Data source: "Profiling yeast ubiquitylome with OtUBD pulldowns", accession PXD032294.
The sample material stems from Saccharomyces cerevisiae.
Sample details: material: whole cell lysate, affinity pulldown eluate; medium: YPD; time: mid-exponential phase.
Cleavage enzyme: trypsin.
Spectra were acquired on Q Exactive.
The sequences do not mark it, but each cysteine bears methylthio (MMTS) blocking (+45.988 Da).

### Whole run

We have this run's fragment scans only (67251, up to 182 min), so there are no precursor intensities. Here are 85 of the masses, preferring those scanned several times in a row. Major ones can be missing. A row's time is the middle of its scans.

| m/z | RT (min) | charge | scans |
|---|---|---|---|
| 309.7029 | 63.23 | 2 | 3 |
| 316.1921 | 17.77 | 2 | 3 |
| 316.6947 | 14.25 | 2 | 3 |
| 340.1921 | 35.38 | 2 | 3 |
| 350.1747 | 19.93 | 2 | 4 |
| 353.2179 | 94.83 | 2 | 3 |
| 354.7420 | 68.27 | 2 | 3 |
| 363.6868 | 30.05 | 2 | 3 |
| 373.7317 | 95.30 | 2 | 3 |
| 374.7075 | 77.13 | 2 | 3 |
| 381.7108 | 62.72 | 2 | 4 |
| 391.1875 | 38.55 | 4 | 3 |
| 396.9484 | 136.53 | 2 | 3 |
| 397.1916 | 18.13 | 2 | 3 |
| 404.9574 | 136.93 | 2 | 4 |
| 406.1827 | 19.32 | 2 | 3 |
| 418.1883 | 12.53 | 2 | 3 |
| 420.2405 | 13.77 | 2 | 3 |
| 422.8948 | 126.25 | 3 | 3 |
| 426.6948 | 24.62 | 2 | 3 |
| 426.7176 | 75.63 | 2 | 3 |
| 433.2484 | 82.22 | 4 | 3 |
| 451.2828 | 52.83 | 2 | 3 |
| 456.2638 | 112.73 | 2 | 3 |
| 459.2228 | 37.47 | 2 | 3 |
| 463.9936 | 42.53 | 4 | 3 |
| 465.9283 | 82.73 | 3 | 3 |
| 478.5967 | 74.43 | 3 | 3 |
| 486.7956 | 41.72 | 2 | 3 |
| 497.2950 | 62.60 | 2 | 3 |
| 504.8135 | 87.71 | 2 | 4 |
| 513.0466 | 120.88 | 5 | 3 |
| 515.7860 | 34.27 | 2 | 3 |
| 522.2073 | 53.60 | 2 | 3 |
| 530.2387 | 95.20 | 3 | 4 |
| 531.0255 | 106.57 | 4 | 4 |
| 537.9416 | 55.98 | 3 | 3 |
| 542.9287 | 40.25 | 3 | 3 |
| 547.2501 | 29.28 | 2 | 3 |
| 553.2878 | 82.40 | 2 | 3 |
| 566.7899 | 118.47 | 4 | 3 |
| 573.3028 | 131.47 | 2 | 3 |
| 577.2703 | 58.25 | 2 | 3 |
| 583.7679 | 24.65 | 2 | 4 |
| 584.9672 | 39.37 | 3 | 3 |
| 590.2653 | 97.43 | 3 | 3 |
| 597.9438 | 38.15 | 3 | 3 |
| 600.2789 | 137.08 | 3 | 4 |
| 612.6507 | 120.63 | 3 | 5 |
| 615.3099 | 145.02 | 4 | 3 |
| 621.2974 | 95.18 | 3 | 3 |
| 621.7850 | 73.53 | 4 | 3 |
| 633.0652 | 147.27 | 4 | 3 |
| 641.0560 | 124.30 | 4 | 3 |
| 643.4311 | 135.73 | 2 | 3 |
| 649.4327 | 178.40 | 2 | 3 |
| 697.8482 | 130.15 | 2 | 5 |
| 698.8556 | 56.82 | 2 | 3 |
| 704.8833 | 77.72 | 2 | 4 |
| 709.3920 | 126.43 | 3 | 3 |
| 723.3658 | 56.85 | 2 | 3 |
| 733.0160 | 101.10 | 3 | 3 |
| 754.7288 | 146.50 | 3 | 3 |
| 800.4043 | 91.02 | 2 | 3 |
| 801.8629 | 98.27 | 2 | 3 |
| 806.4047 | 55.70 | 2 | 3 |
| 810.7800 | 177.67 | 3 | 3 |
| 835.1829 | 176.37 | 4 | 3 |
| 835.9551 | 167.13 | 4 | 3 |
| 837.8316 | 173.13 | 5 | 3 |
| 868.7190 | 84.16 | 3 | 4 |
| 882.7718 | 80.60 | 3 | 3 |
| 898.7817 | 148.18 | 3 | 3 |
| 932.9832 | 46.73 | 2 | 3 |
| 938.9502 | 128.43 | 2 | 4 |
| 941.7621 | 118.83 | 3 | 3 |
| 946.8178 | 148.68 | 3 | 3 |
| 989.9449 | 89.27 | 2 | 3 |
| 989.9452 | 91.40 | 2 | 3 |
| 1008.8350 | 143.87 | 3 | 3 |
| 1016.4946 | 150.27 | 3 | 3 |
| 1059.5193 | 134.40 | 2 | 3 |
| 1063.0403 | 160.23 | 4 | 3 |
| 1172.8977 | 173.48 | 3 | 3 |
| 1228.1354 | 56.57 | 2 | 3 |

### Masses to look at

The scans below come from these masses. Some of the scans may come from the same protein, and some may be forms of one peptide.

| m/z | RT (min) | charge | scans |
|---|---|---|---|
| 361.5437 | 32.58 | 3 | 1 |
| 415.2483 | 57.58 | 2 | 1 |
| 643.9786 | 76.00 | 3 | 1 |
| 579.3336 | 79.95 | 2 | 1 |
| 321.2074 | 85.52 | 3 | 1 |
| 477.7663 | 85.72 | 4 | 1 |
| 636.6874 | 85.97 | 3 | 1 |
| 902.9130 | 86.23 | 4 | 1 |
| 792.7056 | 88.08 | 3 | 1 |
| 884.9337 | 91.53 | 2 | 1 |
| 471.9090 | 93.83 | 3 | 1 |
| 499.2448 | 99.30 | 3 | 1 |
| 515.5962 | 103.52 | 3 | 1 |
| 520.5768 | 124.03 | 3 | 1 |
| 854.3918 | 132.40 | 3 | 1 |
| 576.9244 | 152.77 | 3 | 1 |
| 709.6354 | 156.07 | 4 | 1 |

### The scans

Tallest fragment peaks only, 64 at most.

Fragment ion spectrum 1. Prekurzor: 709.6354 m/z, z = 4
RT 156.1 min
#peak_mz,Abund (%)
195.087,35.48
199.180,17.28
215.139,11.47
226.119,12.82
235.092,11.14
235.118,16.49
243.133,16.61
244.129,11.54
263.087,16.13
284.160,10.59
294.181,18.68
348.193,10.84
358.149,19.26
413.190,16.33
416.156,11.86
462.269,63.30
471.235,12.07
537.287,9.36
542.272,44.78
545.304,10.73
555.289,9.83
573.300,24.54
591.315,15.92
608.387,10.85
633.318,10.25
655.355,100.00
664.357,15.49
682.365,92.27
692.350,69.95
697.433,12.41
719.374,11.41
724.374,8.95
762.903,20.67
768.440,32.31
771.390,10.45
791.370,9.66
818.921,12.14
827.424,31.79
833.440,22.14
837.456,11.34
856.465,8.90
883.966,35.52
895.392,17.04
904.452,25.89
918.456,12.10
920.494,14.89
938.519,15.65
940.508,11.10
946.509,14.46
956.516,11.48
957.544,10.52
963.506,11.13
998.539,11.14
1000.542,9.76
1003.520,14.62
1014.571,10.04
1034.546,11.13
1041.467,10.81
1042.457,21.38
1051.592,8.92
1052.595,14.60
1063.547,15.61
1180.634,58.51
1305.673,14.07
Proposed peptides:
1. GHYLAIISTIIETDKPHIELEPAFK (99%)
Explained peaks: 195.09 b(2); 215.14 int(TI); 235.12 int(PH); 243.13 int(IE); 244.13 int(DK); 294.18 y(2); 348.19 y(3)-NH3; 358.15 b(3); 462.27 y(4); 471.24 b(4); 542.27 b(5); 573.30 y(5)-H2O; 591.32 y(5); 655.36 b(6); 719.37 int(PHIELE); 762.90 y(13)++; 768.44 b(7); 818.92 y(14)-NH3++; 827.42 y(14)++; 833.44 y(7); 837.46 b(8)-H2O; 883.97 y(15)++; 938.52 b(9)-H2O; 940.51 y(16)++; 946.51 y(8); 956.52 b(9); 1034.55 y(18)++; 1051.59 b(10)-H2O; 1180.63 y(10)

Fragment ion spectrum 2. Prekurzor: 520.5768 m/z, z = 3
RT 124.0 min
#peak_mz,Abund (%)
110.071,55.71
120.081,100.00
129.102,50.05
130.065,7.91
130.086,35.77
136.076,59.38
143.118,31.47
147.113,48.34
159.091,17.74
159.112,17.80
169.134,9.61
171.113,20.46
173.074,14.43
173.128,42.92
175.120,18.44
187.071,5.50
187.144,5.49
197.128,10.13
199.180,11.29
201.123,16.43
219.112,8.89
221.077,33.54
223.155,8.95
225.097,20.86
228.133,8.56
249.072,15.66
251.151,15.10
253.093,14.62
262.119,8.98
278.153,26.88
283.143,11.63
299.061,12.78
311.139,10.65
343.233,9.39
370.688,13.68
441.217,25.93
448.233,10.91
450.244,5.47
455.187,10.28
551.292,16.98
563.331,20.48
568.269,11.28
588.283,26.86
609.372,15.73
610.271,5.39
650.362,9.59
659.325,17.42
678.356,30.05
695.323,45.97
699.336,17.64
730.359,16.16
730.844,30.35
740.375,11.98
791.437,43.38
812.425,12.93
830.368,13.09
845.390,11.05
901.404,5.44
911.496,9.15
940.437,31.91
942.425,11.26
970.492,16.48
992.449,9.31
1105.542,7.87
Proposed peptides:
1. TTDHLFDAAFYMK (99%)
Explained peaks: 110.07 immonium H; 120.08 immonium F; 129.10 y(1)-H2O; 130.09 y(1)-NH3; 136.08 immonium Y; 147.11 y(1); 278.15 y(2); 441.22 y(3); 455.19 b(4); 568.27 b(5); 588.28 y(4); 659.33 y(5); 730.36 y(6); 830.37 b(7); 845.39 y(7); 901.40 b(8); 992.45 y(8); 1105.54 y(9)

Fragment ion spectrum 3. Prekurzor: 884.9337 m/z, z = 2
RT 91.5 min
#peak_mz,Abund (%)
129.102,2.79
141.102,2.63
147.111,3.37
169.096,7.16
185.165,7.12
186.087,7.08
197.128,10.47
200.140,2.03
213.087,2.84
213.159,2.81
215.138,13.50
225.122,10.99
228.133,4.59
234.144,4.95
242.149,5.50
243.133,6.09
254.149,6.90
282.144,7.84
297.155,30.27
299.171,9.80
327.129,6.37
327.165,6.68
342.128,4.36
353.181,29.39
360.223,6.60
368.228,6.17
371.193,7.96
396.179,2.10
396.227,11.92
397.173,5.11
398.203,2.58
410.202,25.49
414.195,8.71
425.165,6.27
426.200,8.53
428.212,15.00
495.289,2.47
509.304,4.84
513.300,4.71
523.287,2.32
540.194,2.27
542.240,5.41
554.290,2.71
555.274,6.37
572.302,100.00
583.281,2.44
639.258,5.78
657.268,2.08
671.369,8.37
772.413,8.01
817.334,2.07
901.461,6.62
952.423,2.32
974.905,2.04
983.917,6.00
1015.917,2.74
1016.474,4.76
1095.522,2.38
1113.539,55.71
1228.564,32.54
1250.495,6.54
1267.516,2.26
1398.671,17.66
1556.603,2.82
Proposed peptides:
1. ELQGIDPDETVPDNVK (99%)
Explained peaks: 129.10 y(1)-H2O; 147.11 y(1); 186.09 int(QG); 197.13 int(VP); 213.09 int(DP); 215.14 a(2); 225.12 b(2)-H2O; 242.15 int(LQ); 243.13 b(2); 299.17 int(LQG); 327.13 int(PDN); 342.13 int(PDE); 353.18 b(3)-H2O; 360.22 y(3); 371.19 b(3); 410.20 b(4)-H2O; 414.20 int(QGID); 426.20 int(VPDN); 428.21 b(4); 523.29 b(5)-H2O; 542.24 int(PDETV); 554.29 y(5)-H2O; 555.27 y(5)-NH3; 572.30 y(5); 671.37 y(6); 772.41 y(7); 901.46 y(8); 1095.52 y(10)-H2O; 1113.54 y(10); 1228.56 y(11); 1398.67 y(13)

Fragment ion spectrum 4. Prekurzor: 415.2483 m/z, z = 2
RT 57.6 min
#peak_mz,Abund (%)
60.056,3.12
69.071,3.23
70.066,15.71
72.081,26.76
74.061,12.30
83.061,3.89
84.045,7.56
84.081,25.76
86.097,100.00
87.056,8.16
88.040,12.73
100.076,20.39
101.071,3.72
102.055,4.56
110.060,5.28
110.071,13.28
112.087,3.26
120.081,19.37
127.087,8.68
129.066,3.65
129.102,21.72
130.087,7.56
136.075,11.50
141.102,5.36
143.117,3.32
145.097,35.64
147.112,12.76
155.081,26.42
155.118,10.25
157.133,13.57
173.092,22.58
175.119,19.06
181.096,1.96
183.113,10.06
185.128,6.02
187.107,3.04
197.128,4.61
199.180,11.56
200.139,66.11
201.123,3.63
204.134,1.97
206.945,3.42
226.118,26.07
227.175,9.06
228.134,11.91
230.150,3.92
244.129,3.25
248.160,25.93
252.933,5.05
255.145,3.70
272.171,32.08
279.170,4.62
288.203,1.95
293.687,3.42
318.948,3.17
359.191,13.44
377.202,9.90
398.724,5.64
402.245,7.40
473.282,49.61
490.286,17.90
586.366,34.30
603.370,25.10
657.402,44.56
Proposed peptides:
1. ATALANLR (99%)
Explained peaks: 74.06 immonium T; 86.10 immonium L/I; 87.06 immonium N; 112.09 immonium R-NH3; 145.10 a(2); 155.08 b(2)-H2O; 173.09 b(2); 175.12 y(1); 226.12 b(3)-H2O; 244.13 b(3); 288.20 y(2); 293.69 y(5)++; 402.25 y(3); 473.28 y(4); 586.37 y(5); 657.40 y(6)

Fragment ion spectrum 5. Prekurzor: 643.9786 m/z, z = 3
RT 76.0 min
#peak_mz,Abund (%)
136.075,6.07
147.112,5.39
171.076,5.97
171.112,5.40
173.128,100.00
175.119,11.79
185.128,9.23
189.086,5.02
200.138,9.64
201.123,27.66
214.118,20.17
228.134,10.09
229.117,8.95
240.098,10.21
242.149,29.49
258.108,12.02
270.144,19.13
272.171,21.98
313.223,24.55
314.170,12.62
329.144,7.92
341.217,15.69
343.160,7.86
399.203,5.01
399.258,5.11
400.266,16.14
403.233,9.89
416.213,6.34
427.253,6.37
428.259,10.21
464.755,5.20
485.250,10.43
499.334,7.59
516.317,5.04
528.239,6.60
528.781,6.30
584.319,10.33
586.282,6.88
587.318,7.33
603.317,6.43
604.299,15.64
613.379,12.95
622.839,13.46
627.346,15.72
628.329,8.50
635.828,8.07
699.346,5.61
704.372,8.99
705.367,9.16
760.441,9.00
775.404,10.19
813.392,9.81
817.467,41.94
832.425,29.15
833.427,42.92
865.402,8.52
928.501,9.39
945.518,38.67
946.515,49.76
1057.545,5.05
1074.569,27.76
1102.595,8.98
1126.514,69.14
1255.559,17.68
Proposed peptides:
1. SISTSAKEPSENDVFYR (99%)
Explained peaks: 136.08 immonium Y; 173.13 a(2); 175.12 y(1); 201.12 b(2); 270.14 b(3)-H2O; 329.14 int(NDV); 416.21 int(SAKE); 485.25 y(3); 584.32 y(4); 699.35 y(5); 813.39 y(6); 865.40 y(15)++; 1126.51 y(9); 1255.56 y(10)

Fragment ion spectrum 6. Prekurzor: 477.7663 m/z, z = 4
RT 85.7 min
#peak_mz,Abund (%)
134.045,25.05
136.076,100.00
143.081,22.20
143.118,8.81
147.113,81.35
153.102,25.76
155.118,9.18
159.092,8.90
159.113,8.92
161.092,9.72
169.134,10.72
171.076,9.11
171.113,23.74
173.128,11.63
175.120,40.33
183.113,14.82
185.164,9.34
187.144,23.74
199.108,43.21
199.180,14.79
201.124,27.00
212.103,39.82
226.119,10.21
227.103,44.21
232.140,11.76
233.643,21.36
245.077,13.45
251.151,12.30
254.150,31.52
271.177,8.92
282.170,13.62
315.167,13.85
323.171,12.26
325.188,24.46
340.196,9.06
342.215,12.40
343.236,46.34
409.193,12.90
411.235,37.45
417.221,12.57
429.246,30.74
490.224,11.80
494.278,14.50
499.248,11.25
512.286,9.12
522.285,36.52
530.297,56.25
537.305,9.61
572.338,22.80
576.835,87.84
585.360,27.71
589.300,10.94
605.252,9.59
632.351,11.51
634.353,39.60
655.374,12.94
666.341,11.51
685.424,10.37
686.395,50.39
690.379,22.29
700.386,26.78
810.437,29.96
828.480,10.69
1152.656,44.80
Proposed peptides:
1. KAAASTPEPNLKDLEPVK (99%)
Explained peaks: 147.11 y(1); 183.11 b(2)-NH3; 254.15 b(3)-NH3; 271.18 b(3); 325.19 b(4)-NH3; 342.22 b(4); 343.24 y(3); 411.24 b(5)-H2O; 429.25 b(5); 512.29 b(6)-H2O; 530.30 b(6); 576.84 y(10)++; 585.36 y(5); 632.35 y(11)-H2O++; 700.39 y(6); 810.44 y(15)-H2O++; 828.48 y(7); 1152.66 y(10)

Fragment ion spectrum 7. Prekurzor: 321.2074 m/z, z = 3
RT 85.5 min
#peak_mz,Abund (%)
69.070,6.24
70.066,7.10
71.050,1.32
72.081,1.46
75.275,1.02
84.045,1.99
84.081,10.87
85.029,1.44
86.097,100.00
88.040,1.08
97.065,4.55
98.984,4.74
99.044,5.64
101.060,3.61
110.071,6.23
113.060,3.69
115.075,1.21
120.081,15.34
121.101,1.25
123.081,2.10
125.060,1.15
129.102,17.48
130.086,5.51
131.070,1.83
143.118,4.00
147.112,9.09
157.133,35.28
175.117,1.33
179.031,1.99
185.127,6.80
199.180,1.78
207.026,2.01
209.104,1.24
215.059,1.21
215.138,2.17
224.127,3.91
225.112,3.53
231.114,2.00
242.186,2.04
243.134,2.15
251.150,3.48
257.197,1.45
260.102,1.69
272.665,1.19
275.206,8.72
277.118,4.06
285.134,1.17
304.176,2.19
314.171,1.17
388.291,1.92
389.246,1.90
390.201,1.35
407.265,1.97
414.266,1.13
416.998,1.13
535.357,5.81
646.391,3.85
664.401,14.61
Proposed peptides:
1. IAIEFIKK (99%)
Explained peaks: 84.05 immonium E-H2O; 84.08 immonium K-NH3; 86.10 immonium L/I; 120.08 immonium F; 129.10 y(1)-H2O; 130.09 y(1)-NH3; 147.11 y(1); 157.13 a(2); 185.13 b(2); 215.14 int(IE-CO); 242.19 int(IK); 243.13 int(IE); 257.20 y(2)-H2O; 275.21 y(2); 277.12 int(EF); 314.17 int(AIE); 388.29 y(3); 389.25 y(6)++; 390.20 int(IEF); 535.36 y(4); 646.39 y(5)-H2O; 664.40 y(5)

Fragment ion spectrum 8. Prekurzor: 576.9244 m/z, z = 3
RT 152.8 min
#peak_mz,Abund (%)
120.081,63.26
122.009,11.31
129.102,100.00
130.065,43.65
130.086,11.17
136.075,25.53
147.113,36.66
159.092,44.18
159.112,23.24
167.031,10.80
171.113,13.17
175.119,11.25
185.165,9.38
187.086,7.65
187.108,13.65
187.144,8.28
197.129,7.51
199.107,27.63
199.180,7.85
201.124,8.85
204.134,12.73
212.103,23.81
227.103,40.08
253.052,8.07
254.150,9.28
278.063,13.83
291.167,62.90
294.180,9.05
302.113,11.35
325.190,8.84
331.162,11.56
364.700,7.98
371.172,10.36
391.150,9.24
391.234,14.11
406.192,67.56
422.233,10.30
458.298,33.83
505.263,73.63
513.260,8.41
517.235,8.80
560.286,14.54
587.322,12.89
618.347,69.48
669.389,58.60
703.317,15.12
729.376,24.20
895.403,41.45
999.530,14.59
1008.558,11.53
Proposed peptides:
1. SKDWWMCQLVDSGK (99%)
Explained peaks: 129.10 y(1)-H2O; 130.09 y(1)-NH3; 147.11 y(1); 159.09 immonium W; 187.11 y(2)-NH3; 199.11 b(2)-NH3; 204.13 y(2); 278.06 int(CQ); 291.17 y(3); 302.11 int(DW); 331.16 b(3); 364.70 y(7)-H2O++; 391.15 int(CQL); 406.19 y(4); 505.26 y(5); 517.24 b(4); 618.35 y(6); 703.32 b(5); 729.38 y(7)-NH3; 895.40 y(8)

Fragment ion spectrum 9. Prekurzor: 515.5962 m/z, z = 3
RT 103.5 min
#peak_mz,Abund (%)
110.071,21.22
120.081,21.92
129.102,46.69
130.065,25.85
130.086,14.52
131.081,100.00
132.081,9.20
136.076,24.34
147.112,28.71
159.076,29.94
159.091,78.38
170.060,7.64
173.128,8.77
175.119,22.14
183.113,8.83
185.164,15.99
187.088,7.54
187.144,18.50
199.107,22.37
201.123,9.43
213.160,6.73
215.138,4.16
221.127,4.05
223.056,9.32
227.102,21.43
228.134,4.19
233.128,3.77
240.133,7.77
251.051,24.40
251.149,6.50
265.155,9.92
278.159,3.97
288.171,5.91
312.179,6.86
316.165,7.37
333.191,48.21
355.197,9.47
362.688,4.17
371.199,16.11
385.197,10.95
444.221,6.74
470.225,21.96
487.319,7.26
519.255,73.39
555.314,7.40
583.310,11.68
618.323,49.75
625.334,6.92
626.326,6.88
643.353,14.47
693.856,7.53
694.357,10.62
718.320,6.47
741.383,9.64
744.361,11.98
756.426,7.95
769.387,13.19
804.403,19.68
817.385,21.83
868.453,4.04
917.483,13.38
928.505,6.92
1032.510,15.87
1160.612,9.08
Proposed peptides:
1. SAPEKDIWVGEWK (99%)
Explained peaks: 129.10 y(1)-H2O; 130.09 y(1)-NH3; 131.08 a(2); 147.11 y(1); 159.08 b(2); 159.09 immonium W; 199.11 int(PE-CO); 227.10 int(PE); 228.13 a(3); 316.17 y(2)-NH3; 333.19 y(2); 355.20 int(PEK); 444.22 y(3)-H2O; 470.23 int(PEKD); 519.26 y(4); 583.31 int(PEKDI); 618.32 y(5); 693.86 y(11)++; 694.36 y(11)++ iso1; 741.38 b(7); 769.39 int(PEKDIW); 804.40 y(6); 917.48 y(7); 1032.51 y(8); 1160.61 y(9)

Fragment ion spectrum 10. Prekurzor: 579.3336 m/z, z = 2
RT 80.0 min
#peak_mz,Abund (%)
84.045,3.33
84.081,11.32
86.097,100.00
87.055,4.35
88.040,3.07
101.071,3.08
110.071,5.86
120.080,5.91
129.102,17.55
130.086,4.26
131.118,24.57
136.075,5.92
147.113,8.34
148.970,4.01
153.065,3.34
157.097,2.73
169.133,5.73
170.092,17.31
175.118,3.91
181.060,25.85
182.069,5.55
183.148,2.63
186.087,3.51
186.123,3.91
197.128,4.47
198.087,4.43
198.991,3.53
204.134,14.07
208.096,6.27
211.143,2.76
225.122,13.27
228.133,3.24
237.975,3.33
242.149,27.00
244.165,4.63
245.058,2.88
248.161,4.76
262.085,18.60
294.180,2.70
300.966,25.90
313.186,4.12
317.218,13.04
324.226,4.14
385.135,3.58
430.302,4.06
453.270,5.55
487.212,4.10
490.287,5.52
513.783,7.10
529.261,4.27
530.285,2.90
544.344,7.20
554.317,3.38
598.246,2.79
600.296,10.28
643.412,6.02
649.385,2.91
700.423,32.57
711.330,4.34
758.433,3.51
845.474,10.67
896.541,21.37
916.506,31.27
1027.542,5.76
Proposed peptides:
1. IQASDVNIIGK (90%)
Explained peaks: 84.05 immonium Q-NH3; 84.08 immonium K-NH3; 86.10 immonium L/I; 87.06 immonium N; 88.04 immonium D; 101.07 immonium Q; 129.10 y(1)-H2O; 130.09 y(1)-NH3; 147.11 y(1); 186.12 y(2)-H2O; 204.13 y(2); 225.12 b(2)-NH3; 228.13 int(NI); 242.15 b(2); 313.19 b(3); 317.22 y(3); 430.30 y(4); 513.78 y(10)-H2O++; 544.34 y(5); 643.41 y(6); 711.33 b(7)-NH3; 758.43 y(7); 845.47 y(8); 916.51 y(9); 1027.54 y(10)-NH3

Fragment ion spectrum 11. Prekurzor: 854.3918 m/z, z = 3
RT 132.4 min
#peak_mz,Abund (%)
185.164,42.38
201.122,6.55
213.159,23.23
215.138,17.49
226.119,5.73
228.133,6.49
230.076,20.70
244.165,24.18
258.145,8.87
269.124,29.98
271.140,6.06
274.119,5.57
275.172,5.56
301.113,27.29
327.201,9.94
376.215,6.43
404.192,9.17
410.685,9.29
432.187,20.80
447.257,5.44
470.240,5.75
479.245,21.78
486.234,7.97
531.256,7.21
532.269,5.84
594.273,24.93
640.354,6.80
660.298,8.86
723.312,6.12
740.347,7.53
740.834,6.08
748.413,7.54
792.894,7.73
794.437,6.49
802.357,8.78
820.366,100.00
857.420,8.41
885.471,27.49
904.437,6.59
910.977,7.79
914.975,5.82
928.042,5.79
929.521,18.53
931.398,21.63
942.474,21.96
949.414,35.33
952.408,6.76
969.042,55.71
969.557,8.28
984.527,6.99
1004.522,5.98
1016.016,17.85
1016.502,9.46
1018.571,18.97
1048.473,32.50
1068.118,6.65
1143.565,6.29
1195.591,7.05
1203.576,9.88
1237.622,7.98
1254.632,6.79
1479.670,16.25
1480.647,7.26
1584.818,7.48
Proposed peptides:
1. STVSNEFGFIPGNYVEPEN[Deamidated]GSTSK (90%)
Explained peaks: 269.12 int(PGN); 410.69 y(8)++; 432.19 int(PGNY); 479.25 y(5); 531.26 int(PGNYV); 594.27 y(6); 660.30 int(PGNYVE); 723.31 y(7); 740.35 y(14)++; 802.36 y(8)-H2O; 820.37 y(8); 931.40 y(9)-H2O; 949.41 y(9); 952.41 b(9)-NH3; 1048.47 y(10); 1479.67 y(14)

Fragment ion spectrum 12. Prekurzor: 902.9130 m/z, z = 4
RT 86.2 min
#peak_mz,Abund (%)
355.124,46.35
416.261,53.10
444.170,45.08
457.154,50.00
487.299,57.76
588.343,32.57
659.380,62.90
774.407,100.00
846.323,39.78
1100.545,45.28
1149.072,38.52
Proposed peptides:
1. EDQAPDEDEEGPPPAMPARPTATTETTDATAAAVR (60%)
Explained peaks: 355.12 b(3)-H2O; 416.26 y(4); 444.17 b(4); 457.15 int(PDED); 487.30 y(5); 588.34 y(6); 659.38 y(7); 774.41 y(8); 1100.55 y(22)++; 1149.07 y(23)++

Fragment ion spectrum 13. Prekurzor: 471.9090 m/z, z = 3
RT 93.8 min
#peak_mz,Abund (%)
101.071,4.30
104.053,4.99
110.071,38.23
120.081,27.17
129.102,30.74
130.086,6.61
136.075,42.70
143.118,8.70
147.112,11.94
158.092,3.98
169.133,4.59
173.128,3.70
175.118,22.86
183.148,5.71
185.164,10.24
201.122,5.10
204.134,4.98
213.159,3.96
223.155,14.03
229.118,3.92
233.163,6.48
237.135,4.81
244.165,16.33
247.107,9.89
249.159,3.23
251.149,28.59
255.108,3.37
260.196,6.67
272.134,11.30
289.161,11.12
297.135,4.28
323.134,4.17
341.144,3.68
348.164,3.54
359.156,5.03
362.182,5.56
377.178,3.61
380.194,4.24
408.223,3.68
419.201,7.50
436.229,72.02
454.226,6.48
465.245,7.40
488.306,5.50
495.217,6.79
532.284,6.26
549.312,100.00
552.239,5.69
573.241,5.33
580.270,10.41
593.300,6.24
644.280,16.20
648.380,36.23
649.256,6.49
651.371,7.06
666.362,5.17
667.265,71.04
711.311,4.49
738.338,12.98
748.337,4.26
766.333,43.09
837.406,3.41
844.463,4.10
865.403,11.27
Proposed peptides:
1. HLEDGDVVLFNR (99%)
Explained peaks: 110.07 immonium H; 120.08 immonium F; 158.09 y(1)-NH3; 175.12 y(1); 185.16 int(VL-CO); 213.16 int(VL); 223.16 a(2); 251.15 b(2); 272.13 y(2)-NH3; 289.16 y(2); 362.18 b(3)-H2O; 380.19 b(3); 419.20 y(3)-NH3; 436.23 y(3); 495.22 b(4); 532.28 y(4)-NH3; 549.31 y(4); 552.24 b(5); 648.38 y(5); 649.26 b(6)-H2O; 667.27 b(6); 738.34 a(7); 766.33 b(7); 837.41 a(8); 844.46 y(7)-H2O; 865.40 b(8)

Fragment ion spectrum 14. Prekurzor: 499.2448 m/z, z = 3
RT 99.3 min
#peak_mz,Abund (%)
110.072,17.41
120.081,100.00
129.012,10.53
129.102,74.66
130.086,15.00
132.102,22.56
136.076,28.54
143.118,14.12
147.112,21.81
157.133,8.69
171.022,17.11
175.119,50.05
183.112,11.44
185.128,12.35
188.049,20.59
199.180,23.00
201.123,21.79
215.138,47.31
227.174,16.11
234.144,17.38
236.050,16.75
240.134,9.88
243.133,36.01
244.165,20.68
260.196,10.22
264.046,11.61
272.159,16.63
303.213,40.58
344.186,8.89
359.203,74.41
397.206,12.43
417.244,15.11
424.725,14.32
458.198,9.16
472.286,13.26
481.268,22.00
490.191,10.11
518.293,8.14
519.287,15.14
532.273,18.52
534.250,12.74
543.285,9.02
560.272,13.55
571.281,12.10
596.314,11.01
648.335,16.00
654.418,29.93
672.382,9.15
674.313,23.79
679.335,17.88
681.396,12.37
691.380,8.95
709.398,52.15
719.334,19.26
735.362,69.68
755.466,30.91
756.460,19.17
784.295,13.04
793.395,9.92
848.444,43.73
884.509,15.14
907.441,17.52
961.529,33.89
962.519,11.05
Proposed peptides:
1. NCSAILLSETDKR (99%)
Explained peaks: 175.12 y(1); 236.05 a(2); 264.05 b(2); 272.16 int(SAI); 303.21 y(2); 424.73 y(7)++; 481.27 y(8)++; 519.29 y(4); 648.34 y(5); 735.36 y(6); 848.44 y(7); 961.53 y(8)

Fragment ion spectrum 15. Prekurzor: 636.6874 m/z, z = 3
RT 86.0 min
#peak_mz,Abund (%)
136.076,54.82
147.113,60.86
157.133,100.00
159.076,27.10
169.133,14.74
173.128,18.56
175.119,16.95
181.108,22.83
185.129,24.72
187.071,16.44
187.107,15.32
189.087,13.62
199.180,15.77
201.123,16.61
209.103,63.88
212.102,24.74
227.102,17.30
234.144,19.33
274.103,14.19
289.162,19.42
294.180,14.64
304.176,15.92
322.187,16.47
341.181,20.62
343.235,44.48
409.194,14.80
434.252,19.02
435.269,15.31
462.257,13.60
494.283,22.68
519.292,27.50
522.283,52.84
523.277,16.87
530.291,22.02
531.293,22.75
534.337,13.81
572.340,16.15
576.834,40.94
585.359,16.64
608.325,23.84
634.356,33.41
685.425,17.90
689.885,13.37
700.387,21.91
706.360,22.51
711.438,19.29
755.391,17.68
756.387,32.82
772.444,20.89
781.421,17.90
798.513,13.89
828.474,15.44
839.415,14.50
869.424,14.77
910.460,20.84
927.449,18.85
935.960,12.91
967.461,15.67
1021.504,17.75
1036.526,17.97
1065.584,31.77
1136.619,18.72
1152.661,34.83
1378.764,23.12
Same neutral mass as scan 6, at another charge and at about the same time. Recurring here: that scan's b(6), y(1), y(3), y(5), y(6), y(7), y(10) and y(10)++.
Proposed peptides:
1. KAAASTPEPNLKDLEPVK (90%)
Explained peaks: 147.11 y(1); 343.24 y(3); 530.29 b(6); 576.83 y(10)++; 585.36 y(5); 689.89 y(12)++; 700.39 y(6); 756.39 b(8); 828.47 y(7); 1152.66 y(10); 1378.76 y(12)
Likely also present: DRHLPSYQEFPDKFK, charge 3, m/z 636.32; its peaks: 294.18 y(2); 409.19 b(3); 634.36 y(5); 706.36 b(6); 781.42 y(6); 869.42 b(7); 910.46 y(7)

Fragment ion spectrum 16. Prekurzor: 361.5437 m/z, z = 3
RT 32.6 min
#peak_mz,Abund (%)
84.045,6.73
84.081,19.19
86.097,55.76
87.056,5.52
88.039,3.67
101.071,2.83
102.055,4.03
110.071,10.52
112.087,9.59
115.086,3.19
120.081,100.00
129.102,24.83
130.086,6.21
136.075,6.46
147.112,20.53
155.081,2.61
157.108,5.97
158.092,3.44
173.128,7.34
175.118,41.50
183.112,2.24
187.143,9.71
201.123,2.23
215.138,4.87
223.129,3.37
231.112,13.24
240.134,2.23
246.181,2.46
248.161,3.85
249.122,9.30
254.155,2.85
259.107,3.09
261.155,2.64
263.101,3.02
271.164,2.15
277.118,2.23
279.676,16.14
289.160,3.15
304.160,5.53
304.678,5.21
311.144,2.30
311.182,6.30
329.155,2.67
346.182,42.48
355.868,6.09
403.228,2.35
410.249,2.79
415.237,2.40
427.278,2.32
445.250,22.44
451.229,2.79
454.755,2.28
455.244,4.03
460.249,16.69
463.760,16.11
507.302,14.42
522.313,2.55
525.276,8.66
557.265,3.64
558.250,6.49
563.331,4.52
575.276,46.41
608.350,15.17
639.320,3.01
Proposed peptides:
1. RPGVDNLRR (99%)
Explained peaks: 86.10 immonium L/I; 87.06 immonium N; 88.04 immonium D; 112.09 immonium R-NH3; 157.11 y(1)-H2O; 158.09 y(1)-NH3; 175.12 y(1); 271.16 y(4)-NH3++; 279.68 y(4)++; 311.18 b(3); 355.87 p-NH3+++; 410.25 b(4); 415.24 y(7)++; 427.28 y(3)-NH3; 454.76 b(8)++; 455.24 y(8)-NH3++; 463.76 y(8)++; 525.28 b(5); 639.32 b(6)

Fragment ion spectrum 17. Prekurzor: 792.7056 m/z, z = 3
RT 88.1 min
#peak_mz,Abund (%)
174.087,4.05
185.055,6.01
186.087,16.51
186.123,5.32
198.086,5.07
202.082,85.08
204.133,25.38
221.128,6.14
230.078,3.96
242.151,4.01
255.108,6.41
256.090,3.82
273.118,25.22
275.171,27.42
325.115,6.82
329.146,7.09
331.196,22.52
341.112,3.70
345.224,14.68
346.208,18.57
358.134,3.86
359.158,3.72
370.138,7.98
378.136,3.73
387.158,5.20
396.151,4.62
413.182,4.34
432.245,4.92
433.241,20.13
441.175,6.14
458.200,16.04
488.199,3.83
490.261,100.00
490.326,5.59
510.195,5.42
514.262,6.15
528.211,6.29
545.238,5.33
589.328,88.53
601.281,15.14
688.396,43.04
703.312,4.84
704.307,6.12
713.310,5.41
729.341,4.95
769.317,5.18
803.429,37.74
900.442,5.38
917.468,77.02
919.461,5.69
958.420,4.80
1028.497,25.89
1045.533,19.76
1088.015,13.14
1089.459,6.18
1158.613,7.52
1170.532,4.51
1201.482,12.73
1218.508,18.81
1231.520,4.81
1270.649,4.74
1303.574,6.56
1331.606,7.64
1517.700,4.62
Proposed peptides:
1. SNANASWKDDELQNDVVGSAAGK (99%)
Explained peaks: 174.09 a(2); 185.06 b(2)-NH3; 186.09 int(NA); 186.12 y(2)-H2O; 202.08 b(2); 204.13 y(2); 230.08 int(ND); 242.15 int(LQ); 255.11 b(3)-H2O; 256.09 b(3)-NH3; 273.12 b(3); 275.17 y(3); 329.15 int(NDV); 346.21 y(4); 358.13 int(QND); 359.16 int(KDD); 370.14 b(4)-NH3; 387.16 b(4); 433.24 y(5); 441.18 b(5)-NH3; 458.20 b(5); 488.20 int(KDDE); 490.26 y(6); 514.26 y(11)-H2O++; 528.21 b(6)-NH3; 545.24 b(6); 589.33 y(7); 688.40 y(8); 713.31 b(7)-H2O; 803.43 y(9); 900.44 y(10)-NH3; 917.47 y(10); 1028.50 y(11)-NH3; 1045.53 y(11); 1088.02 y(21)++; 1089.46 b(10); 1158.61 y(12); 1201.48 b(11)-NH3; 1218.51 b(11); 1517.70 y(15)

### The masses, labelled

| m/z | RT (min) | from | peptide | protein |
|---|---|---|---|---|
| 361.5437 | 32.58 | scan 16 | RPGVDNLRR | RPO31 |
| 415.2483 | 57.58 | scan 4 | ATALANLR | RPO31 |
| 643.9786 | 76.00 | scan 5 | SISTSAKEPSENDVFYR | RPO31 |
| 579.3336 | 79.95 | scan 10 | IQASDVNIIGK | RPO31 |
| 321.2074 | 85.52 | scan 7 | IAIEFIKK | ERG7 |
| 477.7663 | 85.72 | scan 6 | KAAASTPEPNLKDLEPVK | SLA1 |
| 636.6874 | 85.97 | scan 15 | KAAASTPEPNLKDLEPVK | SLA1 |
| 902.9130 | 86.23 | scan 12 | EDQAPDEDEEGPPPAMPARPTATTETTDATAAAVR (uncertain) | SLA1, if the peptide is right |
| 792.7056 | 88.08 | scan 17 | SNANASWKDDELQNDVVGSAAGK | SLA1 |
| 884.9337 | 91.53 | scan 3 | ELQGIDPDETVPDNVK | RPO31 |
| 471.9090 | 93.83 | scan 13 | HLEDGDVVLFNR | RPO31 |
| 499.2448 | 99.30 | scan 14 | NCSAILLSETDKR | RPO31 |
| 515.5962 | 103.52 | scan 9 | SAPEKDIWVGEWK | RPO31 |
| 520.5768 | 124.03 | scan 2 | TTDHLFDAAFYMK | RPO31 |
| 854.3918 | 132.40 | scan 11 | STVSNEFGFIPGNYVEPEN[Deamidated]GSTSK | SLA1 |
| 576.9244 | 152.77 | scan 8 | SKDWWMCQLVDSGK | SLA1 |
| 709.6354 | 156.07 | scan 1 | GHYLAIISTIIETDKPHIELEPAFK | GDI1 |

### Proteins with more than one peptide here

- Scans 2, 3, 4, 5, 9, 10, 13, 14 and 16: 9 peptides of DNA-directed RNA polymerase III subunit RPC1 (RPO31, P04051). These scans cover residues 109-121, 129-137, 190-202, 465-476, 1016-1023, 1038-1053, 1217-1227, 1243-1259 and 1392-1404 of its 1460 residues.
- Scans 6, 8, 11, 15 and 17: 4 peptides of Actin cytoskeleton-regulatory complex protein SLA1 (SLA1, P32790). These scans cover residues 113-136, 388-401, 449-471 and 813-830 of its 1244 residues. Scan 12 may belong here too.